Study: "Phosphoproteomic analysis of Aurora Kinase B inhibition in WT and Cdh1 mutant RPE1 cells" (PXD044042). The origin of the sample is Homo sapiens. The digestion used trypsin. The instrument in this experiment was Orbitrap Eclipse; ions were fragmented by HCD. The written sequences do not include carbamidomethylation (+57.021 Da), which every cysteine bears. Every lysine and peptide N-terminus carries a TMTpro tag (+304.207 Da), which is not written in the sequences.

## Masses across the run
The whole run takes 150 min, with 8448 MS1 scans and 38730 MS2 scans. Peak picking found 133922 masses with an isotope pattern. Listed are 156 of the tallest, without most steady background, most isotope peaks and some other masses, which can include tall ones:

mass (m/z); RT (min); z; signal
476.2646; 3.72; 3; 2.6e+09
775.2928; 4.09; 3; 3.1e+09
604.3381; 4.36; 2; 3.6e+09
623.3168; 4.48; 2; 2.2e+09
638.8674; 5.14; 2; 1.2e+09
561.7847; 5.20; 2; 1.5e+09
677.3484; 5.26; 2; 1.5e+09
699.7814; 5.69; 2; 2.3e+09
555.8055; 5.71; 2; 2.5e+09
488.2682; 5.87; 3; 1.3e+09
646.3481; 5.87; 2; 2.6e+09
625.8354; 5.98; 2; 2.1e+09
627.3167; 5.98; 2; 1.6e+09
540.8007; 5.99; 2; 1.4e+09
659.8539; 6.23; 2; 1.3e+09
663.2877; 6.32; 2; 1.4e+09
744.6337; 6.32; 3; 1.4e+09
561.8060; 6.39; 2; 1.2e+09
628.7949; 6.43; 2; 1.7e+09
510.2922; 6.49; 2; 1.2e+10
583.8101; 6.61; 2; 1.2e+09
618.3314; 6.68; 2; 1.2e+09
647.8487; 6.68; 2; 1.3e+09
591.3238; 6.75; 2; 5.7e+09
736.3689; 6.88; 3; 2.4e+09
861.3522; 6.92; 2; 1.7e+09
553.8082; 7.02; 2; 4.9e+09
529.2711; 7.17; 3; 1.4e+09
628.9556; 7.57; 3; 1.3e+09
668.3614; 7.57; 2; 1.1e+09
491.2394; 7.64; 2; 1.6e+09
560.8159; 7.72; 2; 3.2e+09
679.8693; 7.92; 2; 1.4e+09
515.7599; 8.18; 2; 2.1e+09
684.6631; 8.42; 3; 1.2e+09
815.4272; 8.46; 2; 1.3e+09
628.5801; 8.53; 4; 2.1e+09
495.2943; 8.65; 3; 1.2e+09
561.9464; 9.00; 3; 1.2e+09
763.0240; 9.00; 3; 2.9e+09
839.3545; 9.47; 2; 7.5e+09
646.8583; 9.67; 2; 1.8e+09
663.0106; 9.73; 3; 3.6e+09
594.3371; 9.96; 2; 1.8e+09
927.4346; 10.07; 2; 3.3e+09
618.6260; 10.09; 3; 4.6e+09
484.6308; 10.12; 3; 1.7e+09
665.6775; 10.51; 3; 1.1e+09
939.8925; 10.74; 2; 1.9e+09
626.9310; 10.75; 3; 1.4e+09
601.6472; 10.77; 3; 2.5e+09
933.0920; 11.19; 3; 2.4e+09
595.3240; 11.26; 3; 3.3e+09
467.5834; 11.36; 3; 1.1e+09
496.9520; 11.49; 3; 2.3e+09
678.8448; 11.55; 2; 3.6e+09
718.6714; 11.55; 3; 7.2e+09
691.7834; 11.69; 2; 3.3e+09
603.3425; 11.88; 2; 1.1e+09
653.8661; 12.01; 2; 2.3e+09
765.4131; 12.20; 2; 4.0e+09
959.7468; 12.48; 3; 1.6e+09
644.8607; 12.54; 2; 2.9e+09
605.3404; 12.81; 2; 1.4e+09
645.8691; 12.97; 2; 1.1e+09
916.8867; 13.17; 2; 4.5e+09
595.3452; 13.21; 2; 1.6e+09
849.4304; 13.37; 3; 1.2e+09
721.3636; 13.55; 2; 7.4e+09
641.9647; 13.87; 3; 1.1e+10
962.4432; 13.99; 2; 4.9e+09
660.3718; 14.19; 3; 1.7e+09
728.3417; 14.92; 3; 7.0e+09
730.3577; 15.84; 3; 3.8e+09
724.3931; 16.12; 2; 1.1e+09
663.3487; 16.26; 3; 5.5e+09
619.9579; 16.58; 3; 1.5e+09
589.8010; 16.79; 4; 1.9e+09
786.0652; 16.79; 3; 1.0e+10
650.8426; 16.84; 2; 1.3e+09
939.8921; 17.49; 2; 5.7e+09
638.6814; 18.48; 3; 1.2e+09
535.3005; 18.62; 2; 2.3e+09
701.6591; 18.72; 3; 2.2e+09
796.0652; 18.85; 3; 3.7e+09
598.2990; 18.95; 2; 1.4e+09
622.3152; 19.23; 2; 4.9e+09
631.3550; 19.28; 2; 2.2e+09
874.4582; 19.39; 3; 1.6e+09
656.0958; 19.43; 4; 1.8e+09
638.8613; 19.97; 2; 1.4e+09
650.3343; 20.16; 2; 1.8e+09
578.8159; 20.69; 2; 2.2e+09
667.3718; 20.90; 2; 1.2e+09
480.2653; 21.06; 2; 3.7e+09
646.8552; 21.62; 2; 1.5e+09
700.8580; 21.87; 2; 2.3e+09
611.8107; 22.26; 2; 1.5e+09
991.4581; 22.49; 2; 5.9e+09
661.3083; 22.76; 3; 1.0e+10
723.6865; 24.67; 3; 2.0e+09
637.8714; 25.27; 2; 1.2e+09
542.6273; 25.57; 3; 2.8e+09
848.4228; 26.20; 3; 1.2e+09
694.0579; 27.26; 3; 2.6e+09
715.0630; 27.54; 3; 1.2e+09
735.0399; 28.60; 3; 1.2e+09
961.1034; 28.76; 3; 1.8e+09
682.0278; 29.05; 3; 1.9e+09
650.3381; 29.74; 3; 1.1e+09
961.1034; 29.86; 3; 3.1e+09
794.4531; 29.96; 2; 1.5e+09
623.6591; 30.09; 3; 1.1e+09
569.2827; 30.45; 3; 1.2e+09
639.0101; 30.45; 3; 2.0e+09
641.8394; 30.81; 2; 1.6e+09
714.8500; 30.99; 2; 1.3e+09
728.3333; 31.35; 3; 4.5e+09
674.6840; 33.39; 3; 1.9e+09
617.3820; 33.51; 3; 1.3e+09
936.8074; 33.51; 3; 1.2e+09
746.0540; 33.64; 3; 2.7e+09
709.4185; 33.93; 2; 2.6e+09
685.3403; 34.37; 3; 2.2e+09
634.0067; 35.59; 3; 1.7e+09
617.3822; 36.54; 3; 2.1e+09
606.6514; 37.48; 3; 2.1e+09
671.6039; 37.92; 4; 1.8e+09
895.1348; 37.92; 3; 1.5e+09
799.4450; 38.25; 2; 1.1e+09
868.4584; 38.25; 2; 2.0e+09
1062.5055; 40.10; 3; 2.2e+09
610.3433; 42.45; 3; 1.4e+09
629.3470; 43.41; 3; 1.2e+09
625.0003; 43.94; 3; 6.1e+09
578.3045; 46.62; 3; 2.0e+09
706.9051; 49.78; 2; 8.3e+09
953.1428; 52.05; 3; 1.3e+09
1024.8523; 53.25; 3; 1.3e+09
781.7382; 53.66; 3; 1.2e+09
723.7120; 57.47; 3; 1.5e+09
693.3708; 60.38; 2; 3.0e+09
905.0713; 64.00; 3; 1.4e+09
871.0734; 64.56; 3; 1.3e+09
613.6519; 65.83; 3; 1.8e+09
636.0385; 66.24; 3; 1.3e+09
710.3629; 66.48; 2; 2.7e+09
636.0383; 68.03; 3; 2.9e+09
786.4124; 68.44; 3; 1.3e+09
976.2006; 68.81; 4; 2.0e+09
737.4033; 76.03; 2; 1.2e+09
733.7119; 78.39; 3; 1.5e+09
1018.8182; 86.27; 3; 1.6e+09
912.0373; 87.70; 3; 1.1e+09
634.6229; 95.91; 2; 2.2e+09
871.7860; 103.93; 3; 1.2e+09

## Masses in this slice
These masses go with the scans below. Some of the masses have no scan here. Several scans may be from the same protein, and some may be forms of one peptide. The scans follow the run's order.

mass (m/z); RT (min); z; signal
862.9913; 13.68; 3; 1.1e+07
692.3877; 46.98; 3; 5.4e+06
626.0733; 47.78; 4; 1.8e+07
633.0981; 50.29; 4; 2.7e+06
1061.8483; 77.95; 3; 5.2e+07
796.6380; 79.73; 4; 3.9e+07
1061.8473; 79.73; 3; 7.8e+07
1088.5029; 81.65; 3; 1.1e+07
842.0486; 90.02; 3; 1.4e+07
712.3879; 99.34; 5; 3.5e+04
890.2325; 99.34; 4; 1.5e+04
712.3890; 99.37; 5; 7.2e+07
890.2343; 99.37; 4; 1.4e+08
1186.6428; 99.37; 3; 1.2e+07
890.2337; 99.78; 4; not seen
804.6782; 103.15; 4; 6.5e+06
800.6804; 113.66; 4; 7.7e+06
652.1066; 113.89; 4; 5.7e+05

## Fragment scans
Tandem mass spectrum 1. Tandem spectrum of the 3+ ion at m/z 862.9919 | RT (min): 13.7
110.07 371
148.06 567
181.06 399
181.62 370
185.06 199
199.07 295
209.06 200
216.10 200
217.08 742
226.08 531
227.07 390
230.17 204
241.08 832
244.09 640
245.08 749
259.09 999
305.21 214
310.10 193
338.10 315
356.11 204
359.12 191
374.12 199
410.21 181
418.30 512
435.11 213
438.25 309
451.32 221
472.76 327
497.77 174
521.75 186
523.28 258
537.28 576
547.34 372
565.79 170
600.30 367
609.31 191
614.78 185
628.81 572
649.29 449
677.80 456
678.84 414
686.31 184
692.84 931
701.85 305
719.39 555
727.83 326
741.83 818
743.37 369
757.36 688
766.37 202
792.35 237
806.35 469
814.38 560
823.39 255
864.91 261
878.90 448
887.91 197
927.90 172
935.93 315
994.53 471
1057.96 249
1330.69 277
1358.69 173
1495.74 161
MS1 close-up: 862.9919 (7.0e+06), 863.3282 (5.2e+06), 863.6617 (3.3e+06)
Possible sequences:
1. LEGDRS[+79.9663]EGS[+79.9663]GQENENEDEE | 0.99
Source protein: DDB1- and CUL4-associated factor 6 (DCAF6, Q58WW2)
Assigned peaks: 148.06 [y1] | 259.09 [y2-H2O] | 305.21 [whole tag] | 359.12 [internal-NED] | 374.12 [y3-H2O] | 418.30 [b1] | 438.25 [b5²⁺] | 472.76 [b6-H3PO4²⁺] | 521.75 [b6²⁺] | 537.28 [b7-H3PO4²⁺] | 547.34 [b2] | 565.79 [b8-H3PO4²⁺] | 614.78 [b8²⁺] | 649.29 [b9-H3PO4²⁺] | 677.80 [b10-H3PO4²⁺] | 719.39 [b4] | 741.83 [b11-H3PO4²⁺] | 806.35 [b12-H3PO4²⁺] | 927.90 [b14-H3PO4²⁺]

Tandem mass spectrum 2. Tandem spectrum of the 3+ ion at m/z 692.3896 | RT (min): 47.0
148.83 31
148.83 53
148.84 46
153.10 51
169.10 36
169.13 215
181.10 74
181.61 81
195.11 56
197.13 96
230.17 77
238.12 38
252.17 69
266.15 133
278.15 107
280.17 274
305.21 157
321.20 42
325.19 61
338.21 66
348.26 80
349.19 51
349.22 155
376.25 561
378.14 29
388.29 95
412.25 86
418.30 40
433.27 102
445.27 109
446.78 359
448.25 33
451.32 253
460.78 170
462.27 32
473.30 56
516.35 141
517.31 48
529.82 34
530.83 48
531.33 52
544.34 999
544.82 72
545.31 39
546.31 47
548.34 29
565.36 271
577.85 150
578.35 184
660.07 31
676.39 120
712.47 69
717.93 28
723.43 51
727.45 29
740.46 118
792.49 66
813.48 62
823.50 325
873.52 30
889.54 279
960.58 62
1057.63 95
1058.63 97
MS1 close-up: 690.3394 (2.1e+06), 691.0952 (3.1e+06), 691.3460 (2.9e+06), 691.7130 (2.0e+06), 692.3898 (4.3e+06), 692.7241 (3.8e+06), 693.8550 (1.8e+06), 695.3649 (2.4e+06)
Possible sequences:
1. APAPVT[+79.9663]PPAPVQNK | 0.99
Source protein: DNA excision repair protein ERCC-6 (ERCC6, Q03468)
Assigned peaks: 169.10 [internal-PA] | 169.13 [internal-PV-CO] | 195.11 [internal-PP] | 197.13 [internal-PV] | 266.15 [internal-PAP] | 305.21 [whole tag] | 325.19 [internal-PVQ] | 348.26 [a1] | 376.25 [b1] | 378.14 [internal-PVT[+79.9663]] | 445.27 [y5²⁺] | 451.32 [y1] | 462.27 [internal-PPAPV] | 473.30 [b2] | 516.35 [a3] | 544.34 [b3] | 548.34 [y2-NH3] | 565.36 [y2] | 577.85 [y8²⁺] | 578.35 [y8²⁺+i] | 676.39 [y3-NH3] | 712.47 [a5] | 740.46 [b5] | 792.49 [y4] | 823.50 [b6-H3PO4] | 889.54 [y5] | 960.58 [y6] | 1057.63 [y7] | 1058.63 [y7+i]

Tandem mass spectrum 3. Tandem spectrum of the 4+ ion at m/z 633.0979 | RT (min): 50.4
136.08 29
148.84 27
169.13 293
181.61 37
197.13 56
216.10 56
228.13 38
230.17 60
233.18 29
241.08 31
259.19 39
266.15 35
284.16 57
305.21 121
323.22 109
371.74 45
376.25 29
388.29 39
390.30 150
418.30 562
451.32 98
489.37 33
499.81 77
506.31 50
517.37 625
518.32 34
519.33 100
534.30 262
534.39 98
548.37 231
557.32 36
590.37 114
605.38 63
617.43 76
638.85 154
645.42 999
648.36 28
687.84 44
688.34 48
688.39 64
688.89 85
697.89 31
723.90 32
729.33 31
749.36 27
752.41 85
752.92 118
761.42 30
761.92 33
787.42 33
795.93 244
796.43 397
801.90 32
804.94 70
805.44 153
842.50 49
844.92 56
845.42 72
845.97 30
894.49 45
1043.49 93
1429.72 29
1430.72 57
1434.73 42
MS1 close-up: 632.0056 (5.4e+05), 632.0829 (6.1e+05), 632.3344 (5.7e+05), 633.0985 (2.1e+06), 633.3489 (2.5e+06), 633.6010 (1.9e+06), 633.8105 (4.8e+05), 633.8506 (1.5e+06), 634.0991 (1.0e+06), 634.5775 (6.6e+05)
Possible sequences:
1. IVQPVSGAVYDRPGAS[+79.9663]PK | 0.99
Source protein: Nuclear pore complex protein Nup160 (NUP160, Q12769)
Assigned peaks: 136.08 [imm(Y)] | 169.13 [internal-PV-CO] | 197.13 [internal-PV] | 216.10 [internal-SGA] | 228.13 [internal-VQ] | 266.15 [internal-PVS-H2O] | 284.16 [internal-PVS] | 305.21 [whole tag] | 390.30 [a1] | 418.30 [b1] | 451.32 [y1] | 489.37 [a2] | 499.81 [y7-H3PO4²⁺] | 517.37 [b2] | 548.37 [y2] | 557.32 [y8-H3PO4²⁺] | 617.43 [a3] | 638.85 [y9-H3PO4²⁺] | 645.42 [b3] | 687.84 [y9²⁺] | 688.34 [y9²⁺+i] | 688.39 [y10-H3PO4²⁺] | 688.89 [y10-H3PO4²⁺+i] | 723.90 [y11-H3PO4²⁺] | 752.41 [y12-H3PO4²⁺] | 752.92 [y12-H3PO4²⁺+i] | 795.93 [y13-H3PO4²⁺] | 796.43 [y13-H3PO4²⁺+i] | 842.50 [y6-H3PO4] | 844.92 [y13²⁺] | 845.42 [y13²⁺+i]

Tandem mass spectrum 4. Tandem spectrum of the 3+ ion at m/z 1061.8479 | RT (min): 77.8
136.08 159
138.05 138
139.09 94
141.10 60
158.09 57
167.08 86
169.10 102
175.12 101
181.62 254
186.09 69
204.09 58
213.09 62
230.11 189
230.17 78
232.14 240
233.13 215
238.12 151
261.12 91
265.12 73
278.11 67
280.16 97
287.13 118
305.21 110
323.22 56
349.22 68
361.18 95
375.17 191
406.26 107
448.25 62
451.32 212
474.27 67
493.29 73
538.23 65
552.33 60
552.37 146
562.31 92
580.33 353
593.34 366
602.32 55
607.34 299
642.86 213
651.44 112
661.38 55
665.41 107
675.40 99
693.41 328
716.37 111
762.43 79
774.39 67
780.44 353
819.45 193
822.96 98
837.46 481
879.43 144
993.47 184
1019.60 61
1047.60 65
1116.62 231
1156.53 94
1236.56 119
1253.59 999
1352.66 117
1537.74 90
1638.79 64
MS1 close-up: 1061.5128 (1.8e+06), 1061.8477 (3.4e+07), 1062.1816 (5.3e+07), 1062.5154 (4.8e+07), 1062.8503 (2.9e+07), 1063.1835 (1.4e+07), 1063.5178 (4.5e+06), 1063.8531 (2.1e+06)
Possible sequences:
1. TSSISGPLS[+79.9663]PAYTGQVPYNYNQLEGR | 0.99
Source protein: Isoform 2 of Spectrin beta chain, non-erythrocytic 1 (SPTBN1, Q01082-3)
Assigned peaks: 136.08 [imm(Y)] | 141.10 [internal-PA-CO] | 158.09 [y1-NH3] | 169.10 [internal-PA] | 175.12 [y1] | 186.09 [internal-GQ] | 232.14 [y2] | 233.13 [internal-PY-CO] | 261.12 [internal-PY] | 265.12 [internal-YT] | 278.11 [internal-YN] | 287.13 [internal-TGQ] | 305.21 [whole tag] | 361.18 [y3] | 375.17 [internal-PYN] | 406.26 [b1] | 474.27 [y4] | 493.29 [b2] | 538.23 [internal-PYNY] | 552.33 [a3] | 562.31 [b3-H2O] | 580.33 [b3] | 602.32 [y5] | 665.41 [a4] | 675.40 [b4-H2O] | 693.41 [b4] | 716.37 [y6] | 762.43 [b5-H2O] | 780.44 [b5] | 819.45 [b6-H2O] | 837.46 [b6] | 879.43 [y7] | 993.47 [y8] | 1019.60 [a8] | 1047.60 [b8] | 1116.62 [b9-H3PO4] | 1156.53 [y9] | 1236.56 [y10-NH3] | 1253.59 [y10] | 1352.66 [y11] | 1537.74 [y13] | 1638.79 [y14]

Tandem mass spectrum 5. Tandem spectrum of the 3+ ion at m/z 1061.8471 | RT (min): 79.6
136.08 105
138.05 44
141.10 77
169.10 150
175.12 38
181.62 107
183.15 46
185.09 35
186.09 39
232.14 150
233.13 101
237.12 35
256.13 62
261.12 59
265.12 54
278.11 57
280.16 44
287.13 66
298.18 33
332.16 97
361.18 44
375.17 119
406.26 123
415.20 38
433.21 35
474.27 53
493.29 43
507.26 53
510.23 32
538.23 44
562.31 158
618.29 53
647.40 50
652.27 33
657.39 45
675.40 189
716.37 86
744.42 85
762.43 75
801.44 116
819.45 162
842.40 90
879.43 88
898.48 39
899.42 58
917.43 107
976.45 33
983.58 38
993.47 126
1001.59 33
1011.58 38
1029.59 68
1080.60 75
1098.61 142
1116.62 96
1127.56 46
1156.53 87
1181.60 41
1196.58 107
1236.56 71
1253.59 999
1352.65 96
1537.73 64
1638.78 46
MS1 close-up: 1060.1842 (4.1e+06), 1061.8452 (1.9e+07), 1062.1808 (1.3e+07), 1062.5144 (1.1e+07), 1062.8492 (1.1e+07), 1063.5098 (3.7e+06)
The same precursor as scan 4, but 2 min later. A modification may sit on another residue here, which would move the fragments between the two sites. Recurring here: scan 4's y6, y7, y8, y9, y10, y11, y13 and y14.
Possible sequences:
1. TSS[+79.9663]ISGPLSPAYTGQVPYNYNQLEGR | 0.95
Source protein: Isoform 2 of Spectrin beta chain, non-erythrocytic 1 (SPTBN1, Q01082-3)
Assigned peaks: 136.08 [imm(Y)] | 141.10 [internal-PA-CO] | 169.10 [internal-PA] | 175.12 [y1] | 185.09 [internal-SP] | 186.09 [internal-GQ] | 232.14 [y2] | 233.13 [internal-PY-CO] | 237.12 [internal-YT-CO] | 256.13 [internal-SPA] | 261.12 [internal-PY] | 265.12 [internal-YT] | 278.11 [internal-YN] | 280.16 [internal-PLS-H2O] | 287.13 [internal-TGQ] | 298.18 [internal-PLS] | 332.16 [internal-PAY] | 361.18 [y3] | 375.17 [internal-PYN] | 406.26 [b1] | 433.21 [internal-PAYT] | 474.27 [y4] | 493.29 [b2] | 538.23 [internal-PYNY] | 562.31 [b3-H3PO4] | 618.29 [y10-H2O²⁺] | 652.27 [internal-PYNYN] | 675.40 [b4-H3PO4] | 716.37 [y6] | 762.43 [b5-H3PO4] | 819.45 [b6-H3PO4] | 842.40 [b5-H2O] | 879.43 [y7] | 899.42 [b6-H2O] | 917.43 [b6] | 976.45 [y8-NH3] | 993.47 [y8] | 1029.59 [b8-H3PO4] | 1116.62 [b9-H3PO4] | 1127.56 [b8] | 1156.53 [y9] | 1196.58 [b9-H2O] | 1236.56 [y10-NH3] | 1253.59 [y10] | 1352.65 [y11] | 1537.73 [y13] | 1638.78 [y14]

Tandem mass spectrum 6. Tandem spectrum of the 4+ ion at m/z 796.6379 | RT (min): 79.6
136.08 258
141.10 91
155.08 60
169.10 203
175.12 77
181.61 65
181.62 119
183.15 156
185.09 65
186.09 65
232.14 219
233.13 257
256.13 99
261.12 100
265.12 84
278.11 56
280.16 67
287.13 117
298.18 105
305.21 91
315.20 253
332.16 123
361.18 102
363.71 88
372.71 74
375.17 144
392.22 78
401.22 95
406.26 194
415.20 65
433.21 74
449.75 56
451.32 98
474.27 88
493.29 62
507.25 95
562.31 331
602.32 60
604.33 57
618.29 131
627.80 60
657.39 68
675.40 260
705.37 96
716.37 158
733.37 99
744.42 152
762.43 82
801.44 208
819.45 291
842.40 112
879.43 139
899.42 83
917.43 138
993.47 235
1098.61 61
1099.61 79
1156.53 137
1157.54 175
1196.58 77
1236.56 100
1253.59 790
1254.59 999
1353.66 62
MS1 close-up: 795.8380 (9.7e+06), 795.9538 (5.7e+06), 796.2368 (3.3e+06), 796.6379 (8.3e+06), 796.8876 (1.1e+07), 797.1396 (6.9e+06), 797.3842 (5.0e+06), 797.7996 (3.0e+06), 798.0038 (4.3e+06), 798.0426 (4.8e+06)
Same neutral mass as scan 4, at another charge, but 2 min later. A modification may sit on another residue here, which would move the fragments between the two sites. The peaks in common include scan 4's y3, y4, y5, y6, y7, y8, y9 and y10.
Possible sequences:
1. TSS[+79.9663]ISGPLSPAYTGQVPYNYNQLEGR | 0.90
Source protein: Isoform 2 of Spectrin beta chain, non-erythrocytic 1 (SPTBN1, Q01082-3)
Assigned peaks: 136.08 [imm(Y)] | 141.10 [internal-PA-CO] | 155.08 [internal-GP] | 169.10 [internal-PA] | 175.12 [y1] | 185.09 [internal-SP] | 186.09 [internal-GQ] | 232.14 [y2] | 233.13 [internal-PY-CO] | 256.13 [internal-SPA] | 261.12 [internal-PY] | 265.12 [internal-YT] | 278.11 [internal-YN] | 280.16 [internal-PLS-H2O] | 287.13 [internal-TGQ] | 298.18 [internal-PLS] | 305.21 [whole tag] | 332.16 [internal-PAY] | 361.18 [y3] | 375.17 [internal-PYN] | 406.26 [b1] | 433.21 [internal-PAYT] | 474.27 [y4] | 493.29 [b2] | 562.31 [b3-H3PO4] | 602.32 [y5] | 618.29 [y10-H2O²⁺] | 675.40 [b4-H3PO4] | 716.37 [y6] | 762.43 [b5-H3PO4] | 819.45 [b6-H3PO4] | 842.40 [b5-H2O] | 879.43 [y7] | 899.42 [b6-H2O] | 917.43 [b6] | 993.47 [y8] | 1156.53 [y9] | 1157.54 [y9+i] | 1196.58 [b9-H2O] | 1236.56 [y10-NH3] | 1253.59 [y10] | 1254.59 [y10+i]

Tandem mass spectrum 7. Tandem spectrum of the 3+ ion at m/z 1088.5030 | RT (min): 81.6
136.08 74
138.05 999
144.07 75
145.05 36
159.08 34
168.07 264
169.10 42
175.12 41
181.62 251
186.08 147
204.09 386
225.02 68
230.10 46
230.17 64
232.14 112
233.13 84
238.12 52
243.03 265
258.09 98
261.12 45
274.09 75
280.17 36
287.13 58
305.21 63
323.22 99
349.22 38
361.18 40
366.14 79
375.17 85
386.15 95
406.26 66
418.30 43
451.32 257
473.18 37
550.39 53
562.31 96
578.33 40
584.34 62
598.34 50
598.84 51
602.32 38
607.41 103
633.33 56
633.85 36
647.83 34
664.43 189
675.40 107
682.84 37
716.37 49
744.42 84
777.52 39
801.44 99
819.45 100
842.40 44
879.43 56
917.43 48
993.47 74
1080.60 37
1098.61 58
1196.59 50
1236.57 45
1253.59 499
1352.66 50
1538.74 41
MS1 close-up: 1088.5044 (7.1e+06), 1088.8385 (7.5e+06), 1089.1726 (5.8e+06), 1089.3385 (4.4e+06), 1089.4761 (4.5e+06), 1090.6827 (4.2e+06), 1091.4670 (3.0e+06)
Compared with scan 6, this peptide measures about 79.96 Da heavier. Shared peaks include scan 6's y1, y2, y3, y5, y6, y7, y8 and y10.
Possible sequences:
1. TSS[+79.9663]ISGPLS[+79.9663]PAYTGQVPYNYNQLEGR | 0.50
2. TS[+79.9663]SISGPLS[+79.9663]PAYTGQVPYNYNQLEGR | 0.40
The doubt is over which residue is modified.
Source protein: Isoform 2 of Spectrin beta chain, non-erythrocytic 1 (SPTBN1, Q01082-3)
Assigned peaks for the first candidate: 136.08 [imm(Y)] | 175.12 [y1] | 232.14 [y2] | 287.13 [internal-TGQ] | 305.21 [whole tag] | 361.18 [y3] | 375.17 [internal-PYN] | 406.26 [b1] | 562.31 [b3-H3PO4] | 602.32 [y5] | 675.40 [b4-H3PO4] | 716.37 [y6] | 819.45 [b6-H3PO4] | 842.40 [b5-H2O] | 879.43 [y7] | 917.43 [b6] | 993.47 [y8] | 1196.59 [b9-H3PO4] | 1236.57 [y10-NH3] | 1253.59 [y10] | 1352.66 [y11]

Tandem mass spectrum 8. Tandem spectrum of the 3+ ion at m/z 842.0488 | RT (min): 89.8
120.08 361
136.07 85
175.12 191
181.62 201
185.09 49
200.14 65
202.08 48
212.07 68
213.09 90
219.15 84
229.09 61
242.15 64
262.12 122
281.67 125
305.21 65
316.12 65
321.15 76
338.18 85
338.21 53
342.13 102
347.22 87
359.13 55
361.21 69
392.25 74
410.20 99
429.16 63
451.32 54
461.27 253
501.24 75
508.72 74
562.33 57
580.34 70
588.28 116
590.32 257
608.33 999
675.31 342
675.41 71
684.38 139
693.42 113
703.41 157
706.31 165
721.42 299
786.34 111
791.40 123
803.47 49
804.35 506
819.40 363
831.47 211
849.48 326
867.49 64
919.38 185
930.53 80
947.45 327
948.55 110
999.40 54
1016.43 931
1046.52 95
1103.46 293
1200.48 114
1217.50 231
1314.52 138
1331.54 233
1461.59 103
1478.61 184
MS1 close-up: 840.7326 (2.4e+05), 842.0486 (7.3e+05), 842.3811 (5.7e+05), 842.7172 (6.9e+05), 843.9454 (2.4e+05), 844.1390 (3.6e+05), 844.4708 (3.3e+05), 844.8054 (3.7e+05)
Possible sequences:
1. SS[+79.9663]FLQVFNNSPDESSYYR | 0.98
Source protein: Protein transport protein Sec23A (SEC23A, Q15436)
Assigned peaks: 120.08 [imm(F)] | 136.07 [imm(Y)] | 175.12 [y1] | 185.09 [internal-SP] | 202.08 [internal-NS] | 213.09 [internal-PD] | 229.09 [internal-NN] | 242.15 [internal-LQ] | 262.12 [internal-FN] | 305.21 [whole tag] | 316.12 [internal-NNS] | 321.15 [y2-NH3] | 338.18 [y2] | 342.13 [internal-PDE] | 392.25 [b1] | 429.16 [internal-SPDE] | 461.27 [b2-H3PO4] | 501.24 [y3] | 508.72 [y8²⁺] | 588.28 [y4] | 608.33 [b3-H3PO4] | 675.31 [y5] | 706.31 [b3] | 721.42 [b4-H3PO4] | 786.34 [y6-H2O] | 791.40 [a4] | 804.35 [y6] | 819.40 [b4] | 849.48 [b5-H3PO4] | 919.38 [y7] | 947.45 [b5] | 948.55 [b6-H3PO4] | 999.40 [y8-NH3] | 1016.43 [y8] | 1046.52 [b6] | 1103.46 [y9] | 1200.48 [y10-NH3] | 1217.50 [y10] | 1314.52 [y11-NH3] | 1331.54 [y11] | 1461.59 [y12-NH3] | 1478.61 [y12]

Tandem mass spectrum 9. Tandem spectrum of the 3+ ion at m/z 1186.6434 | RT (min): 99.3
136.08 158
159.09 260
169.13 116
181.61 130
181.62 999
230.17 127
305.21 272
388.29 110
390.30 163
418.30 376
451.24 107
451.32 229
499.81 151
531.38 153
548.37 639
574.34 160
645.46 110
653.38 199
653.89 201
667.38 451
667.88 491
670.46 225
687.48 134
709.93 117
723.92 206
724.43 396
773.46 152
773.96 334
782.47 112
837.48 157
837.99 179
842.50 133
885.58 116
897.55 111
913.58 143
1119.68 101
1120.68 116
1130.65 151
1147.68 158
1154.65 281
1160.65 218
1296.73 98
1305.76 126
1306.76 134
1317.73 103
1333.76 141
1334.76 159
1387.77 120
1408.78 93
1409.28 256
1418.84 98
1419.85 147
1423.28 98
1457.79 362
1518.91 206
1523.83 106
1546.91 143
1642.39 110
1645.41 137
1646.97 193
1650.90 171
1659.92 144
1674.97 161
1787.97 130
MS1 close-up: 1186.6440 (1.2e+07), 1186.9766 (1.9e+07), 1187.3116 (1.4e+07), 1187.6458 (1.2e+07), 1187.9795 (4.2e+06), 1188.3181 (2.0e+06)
Relative to scan 3, this peptide measures about 1028.55 Da heavier. Recurring here: scan 3's b1, y1 and y2.
Possible sequences:
1. LIRPEYAWIVQPVSGAVYDRPGAS[+79.9663]PK | 0.98
Source protein: Nuclear pore complex protein Nup160 (NUP160, Q12769)
Assigned peaks: 136.08 [imm(Y)] | 159.09 [imm(W)] | 305.21 [whole tag] | 390.30 [a1] | 418.30 [b1] | 451.32 [y1] | 499.81 [y7-H3PO4²⁺] | 531.38 [b2] | 548.37 [y2] | 574.34 [b7²⁺] | 667.38 [b8²⁺] | 667.88 [b8²⁺+i] | 670.46 [b3-NH3] | 687.48 [b3] | 723.92 [b9²⁺] | 773.46 [b10²⁺] | 837.48 [b11²⁺] | 837.99 [b11²⁺+i] | 842.50 [y6-H3PO4] | 885.58 [a5] | 913.58 [b5] | 1119.68 [a7] | 1120.68 [a7+i] | 1130.65 [b7-NH3] | 1147.68 [b7] | 1305.76 [a8] | 1306.76 [a8+i] | 1333.76 [b8] | 1334.76 [b8+i]

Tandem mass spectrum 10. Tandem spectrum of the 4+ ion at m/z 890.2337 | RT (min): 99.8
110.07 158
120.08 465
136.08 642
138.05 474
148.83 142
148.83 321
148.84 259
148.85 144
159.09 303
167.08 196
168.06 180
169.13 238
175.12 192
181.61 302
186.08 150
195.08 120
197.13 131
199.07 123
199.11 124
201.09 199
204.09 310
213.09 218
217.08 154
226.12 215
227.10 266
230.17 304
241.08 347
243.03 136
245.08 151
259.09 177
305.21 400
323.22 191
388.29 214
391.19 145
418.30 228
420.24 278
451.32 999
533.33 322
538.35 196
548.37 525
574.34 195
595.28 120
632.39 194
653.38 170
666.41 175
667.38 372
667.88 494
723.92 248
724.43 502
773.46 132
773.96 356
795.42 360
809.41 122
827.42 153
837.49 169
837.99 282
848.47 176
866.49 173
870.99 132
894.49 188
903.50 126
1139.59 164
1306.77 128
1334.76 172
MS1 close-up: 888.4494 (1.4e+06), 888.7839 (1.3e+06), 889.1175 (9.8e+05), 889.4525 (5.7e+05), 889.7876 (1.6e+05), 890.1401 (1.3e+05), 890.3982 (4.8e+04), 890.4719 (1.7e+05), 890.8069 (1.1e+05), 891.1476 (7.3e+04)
Possible sequences:
1. LIRPEYAWIVQPVSGAVYDRPGAS[+79.9663]PK | 0.50
2. LIRPEYAWIVQPVSGAVY[+79.9663]DRPGASPK | 0.25
3. LIRPEYAWIVQPVS[+79.9663]GAVYDRPGASPK | 0.15
The doubt is over which residue is modified.
Source protein: Nuclear pore complex protein Nup160 (NUP160, Q12769)
Assigned peaks for the first candidate: 136.08 [imm(Y)] | 159.09 [imm(W)] | 226.12 [internal-PGA] | 305.21 [whole tag] | 418.30 [b1] | 451.32 [y1] | 548.37 [y2] | 574.34 [b7²⁺] | 667.38 [b8²⁺] | 667.88 [b8²⁺+i] | 723.92 [b9²⁺] | 773.46 [b10²⁺] | 837.49 [b11²⁺] | 837.99 [b11²⁺+i]

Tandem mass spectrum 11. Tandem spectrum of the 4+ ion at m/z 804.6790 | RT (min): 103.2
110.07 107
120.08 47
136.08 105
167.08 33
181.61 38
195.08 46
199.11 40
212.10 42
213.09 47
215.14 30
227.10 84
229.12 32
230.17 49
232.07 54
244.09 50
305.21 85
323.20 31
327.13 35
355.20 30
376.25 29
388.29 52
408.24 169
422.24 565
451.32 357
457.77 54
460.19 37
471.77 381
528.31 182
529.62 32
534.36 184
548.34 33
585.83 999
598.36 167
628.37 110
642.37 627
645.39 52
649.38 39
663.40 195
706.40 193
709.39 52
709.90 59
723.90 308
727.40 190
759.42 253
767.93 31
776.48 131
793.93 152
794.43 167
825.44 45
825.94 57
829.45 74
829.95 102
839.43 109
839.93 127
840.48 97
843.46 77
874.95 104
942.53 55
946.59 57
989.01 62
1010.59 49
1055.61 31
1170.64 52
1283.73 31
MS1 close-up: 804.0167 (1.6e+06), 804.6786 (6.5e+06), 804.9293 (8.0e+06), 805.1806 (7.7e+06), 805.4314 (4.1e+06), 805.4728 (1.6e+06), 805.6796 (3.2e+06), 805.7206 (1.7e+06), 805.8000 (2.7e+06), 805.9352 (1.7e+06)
Possible sequences:
1. AATTGHVIDIYACALDQTGLLEM[+15.9949]K | 0.99
Source protein: Protein transport protein Sec23A (SEC23A, Q15436)
Assigned peaks: 110.07 [imm(H)] | 136.08 [imm(Y)] | 229.12 [internal-ID] | 232.07 [internal-AC] | 244.09 [internal-DQ] | 305.21 [whole tag] | 355.20 [y3-H2O²⁺] | 376.25 [b1] | 422.24 [b6²⁺] | 451.32 [y1] | 460.19 [internal-CALD] | 471.77 [b7²⁺] | 528.31 [b8²⁺] | 534.36 [y2-CH4SO] | 548.34 [b3] | 585.83 [b9²⁺] | 598.36 [y2] | 642.37 [b10²⁺] | 649.38 [b4] | 663.40 [y3-CH4SO] | 706.40 [b5] | 709.39 [y3-H2O] | 723.90 [b11²⁺] | 727.40 [y3] | 759.42 [b12²⁺] | 776.48 [y4-CH4SO] | 839.43 [b13²⁺] | 839.93 [b13²⁺+i] | 840.48 [y4] | 843.46 [b6] | 874.95 [b14²⁺] | 942.53 [b7] | 946.59 [y6-CH4SO] | 989.01 [b16²⁺] | 1010.59 [y6] | 1055.61 [b8] | 1170.64 [b9] | 1283.73 [b10]

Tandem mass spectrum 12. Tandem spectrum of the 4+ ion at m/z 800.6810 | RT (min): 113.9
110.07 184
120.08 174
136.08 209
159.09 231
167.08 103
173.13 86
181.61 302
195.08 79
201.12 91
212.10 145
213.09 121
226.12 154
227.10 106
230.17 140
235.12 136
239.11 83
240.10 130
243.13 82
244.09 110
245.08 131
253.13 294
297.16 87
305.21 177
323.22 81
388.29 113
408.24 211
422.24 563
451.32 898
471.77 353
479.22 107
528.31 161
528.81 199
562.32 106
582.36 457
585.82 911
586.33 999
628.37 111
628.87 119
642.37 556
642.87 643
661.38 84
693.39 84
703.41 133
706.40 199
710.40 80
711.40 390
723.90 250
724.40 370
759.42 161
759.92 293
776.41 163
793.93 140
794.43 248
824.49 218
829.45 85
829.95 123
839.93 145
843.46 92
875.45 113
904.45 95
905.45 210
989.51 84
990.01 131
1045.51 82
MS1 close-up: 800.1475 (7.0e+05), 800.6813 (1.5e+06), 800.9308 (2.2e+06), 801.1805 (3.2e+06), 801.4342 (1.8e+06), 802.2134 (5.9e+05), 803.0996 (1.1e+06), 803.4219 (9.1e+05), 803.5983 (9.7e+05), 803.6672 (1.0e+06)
Relative to scan 11, this peptide measures about 15.99 Da lighter. Recurring here: that scan's b6²⁺, b7²⁺, b8²⁺, b9²⁺, b10²⁺, b11²⁺, b12²⁺ and y1. Shifted by that mass: scan 11's y2 to 582.36, y3 to 711.40, y4 to 824.49.
Possible sequences:
1. AATTGHVIDIYACALDQTGLLEMK | 0.99
Source protein: Protein transport protein Sec23A (SEC23A, Q15436)
Assigned peaks: 110.07 [imm(H)] | 136.08 [imm(Y)] | 243.13 [internal-LE] | 244.09 [internal-DQ] | 305.21 [whole tag] | 422.24 [b6²⁺] | 451.32 [y1] | 471.77 [b7²⁺] | 528.31 [b8²⁺] | 528.81 [b8²⁺+i] | 582.36 [y2] | 585.82 [b9²⁺] | 586.33 [b9²⁺+i] | 642.37 [b10²⁺] | 642.87 [b10²⁺+i] | 693.39 [y3-H2O] | 706.40 [b5] | 711.40 [y3] | 723.90 [b11²⁺] | 724.40 [b11²⁺+i] | 759.42 [b12²⁺] | 759.92 [b12²⁺+i] | 824.49 [y4] | 843.46 [b6]

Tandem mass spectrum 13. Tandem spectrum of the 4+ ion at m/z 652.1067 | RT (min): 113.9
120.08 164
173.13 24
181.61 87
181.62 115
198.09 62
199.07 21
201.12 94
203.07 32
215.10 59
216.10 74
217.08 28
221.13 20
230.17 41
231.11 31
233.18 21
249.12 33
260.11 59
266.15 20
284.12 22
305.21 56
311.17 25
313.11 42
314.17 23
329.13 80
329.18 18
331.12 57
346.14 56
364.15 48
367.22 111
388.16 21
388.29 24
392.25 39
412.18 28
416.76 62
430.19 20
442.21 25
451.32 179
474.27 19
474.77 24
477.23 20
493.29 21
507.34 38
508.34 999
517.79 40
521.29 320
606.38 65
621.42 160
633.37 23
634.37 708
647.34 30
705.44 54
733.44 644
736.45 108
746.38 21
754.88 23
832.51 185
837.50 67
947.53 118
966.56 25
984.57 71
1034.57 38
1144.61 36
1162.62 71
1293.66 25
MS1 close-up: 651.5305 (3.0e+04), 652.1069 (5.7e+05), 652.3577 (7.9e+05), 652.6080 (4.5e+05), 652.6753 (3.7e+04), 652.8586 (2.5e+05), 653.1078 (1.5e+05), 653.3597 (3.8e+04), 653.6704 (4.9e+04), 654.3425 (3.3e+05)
Possible sequences:
1. SELVVDSQMQSIFTDIGK | 0.99
Source protein: Nuclear pore complex protein Nup160 (NUP160, Q12769)
Assigned peaks: 120.08 [imm(F)] | 173.13 [internal-SI-CO] | 198.09 [internal-SQ-H2O] | 199.07 [internal-TD-H2O] | 201.12 [internal-SI] | 203.07 [internal-DS] | 215.10 [internal-VD] | 216.10 [internal-SQ] | 217.08 [internal-TD] | 221.13 [internal-FT-CO] | 231.11 [internal-FT-H2O] | 249.12 [internal-FT] | 260.11 [internal-QM] | 305.21 [whole tag] | 311.17 [internal-QSI-H2O] | 313.11 [internal-DSQ-H2O] | 314.17 [internal-VVD] | 329.18 [internal-QSI] | 331.12 [internal-DSQ] | 346.14 [internal-FTD-H2O] | 364.15 [internal-FTD] | 388.16 [internal-QMQ] | 392.25 [b1] | 430.19 [internal-VDSQ] | 451.32 [y1] | 477.23 [internal-IFTD] | 493.29 [a2] | 508.34 [y2] | 521.29 [b2] | 606.38 [a3] | 621.42 [y3] | 634.37 [b3] | 705.44 [a4] | 733.44 [b4] | 736.45 [y4] | 832.51 [b5] | 837.50 [y5] | 947.53 [b6] | 966.56 [y6-H2O] | 984.57 [y6] | 1034.57 [b7] | 1144.61 [b8-H2O] | 1162.62 [b8] | 1293.66 [b9]

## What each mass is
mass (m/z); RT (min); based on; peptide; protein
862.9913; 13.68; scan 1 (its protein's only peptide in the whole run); LEGDRS[+79.9663]EGS[+79.9663]GQENENEDEE; DCAF6 (rests on one peptide)
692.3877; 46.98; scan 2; APAPVT[+79.9663]PPAPVQNK; ERCC6
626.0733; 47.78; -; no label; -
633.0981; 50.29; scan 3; IVQPVSGAVYDRPGAS[+79.9663]PK; NUP160
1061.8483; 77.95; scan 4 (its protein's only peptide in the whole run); TSSISGPLS[+79.9663]PAYTGQVPYNYNQLEGR; SPTBN1 (rests on one peptide)
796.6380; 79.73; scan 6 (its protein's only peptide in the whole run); TSS[+79.9663]ISGPLSPAYTGQVPYNYNQLEGR; SPTBN1 (rests on one peptide)
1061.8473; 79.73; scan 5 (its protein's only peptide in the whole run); TSS[+79.9663]ISGPLSPAYTGQVPYNYNQLEGR; SPTBN1 (rests on one peptide)
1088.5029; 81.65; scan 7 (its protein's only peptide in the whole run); TSS[+79.9663]ISGPLS[+79.9663]PAYTGQVPYNYNQLEGR (site uncertain); SPTBN1 (rests on one peptide)
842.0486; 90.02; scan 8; SS[+79.9663]FLQVFNNSPDESSYYR; SEC23A
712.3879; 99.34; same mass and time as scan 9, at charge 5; LIRPEYAWIVQPVSGAVYDRPGAS[+79.9663]PK; NUP160
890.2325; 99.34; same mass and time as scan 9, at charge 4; LIRPEYAWIVQPVSGAVYDRPGAS[+79.9663]PK; NUP160
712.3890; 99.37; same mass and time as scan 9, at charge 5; LIRPEYAWIVQPVSGAVYDRPGAS[+79.9663]PK; NUP160
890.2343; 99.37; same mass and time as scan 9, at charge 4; LIRPEYAWIVQPVSGAVYDRPGAS[+79.9663]PK; NUP160
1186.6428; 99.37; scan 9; LIRPEYAWIVQPVSGAVYDRPGAS[+79.9663]PK; NUP160
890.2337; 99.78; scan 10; LIRPEYAWIVQPVSGAVYDRPGAS[+79.9663]PK (site uncertain); NUP160
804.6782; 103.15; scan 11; AATTGHVIDIYACALDQTGLLEM[+15.9949]K; SEC23A
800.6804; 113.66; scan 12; AATTGHVIDIYACALDQTGLLEMK; SEC23A
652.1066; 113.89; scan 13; SELVVDSQMQSIFTDIGK; NUP160

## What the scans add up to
- Scans 3, 9, 10 and 13: 3 peptides of Nuclear pore complex protein Nup160 (NUP160, Q12769). These scans cover residues 175-192 and 1134-1159 of its 1436 residues.
- Scans 8, 11 and 12: 2 peptides of Protein transport protein Sec23A (SEC23A, Q15436). These scans cover residues 338-361 and 587-604 of its 765 residues.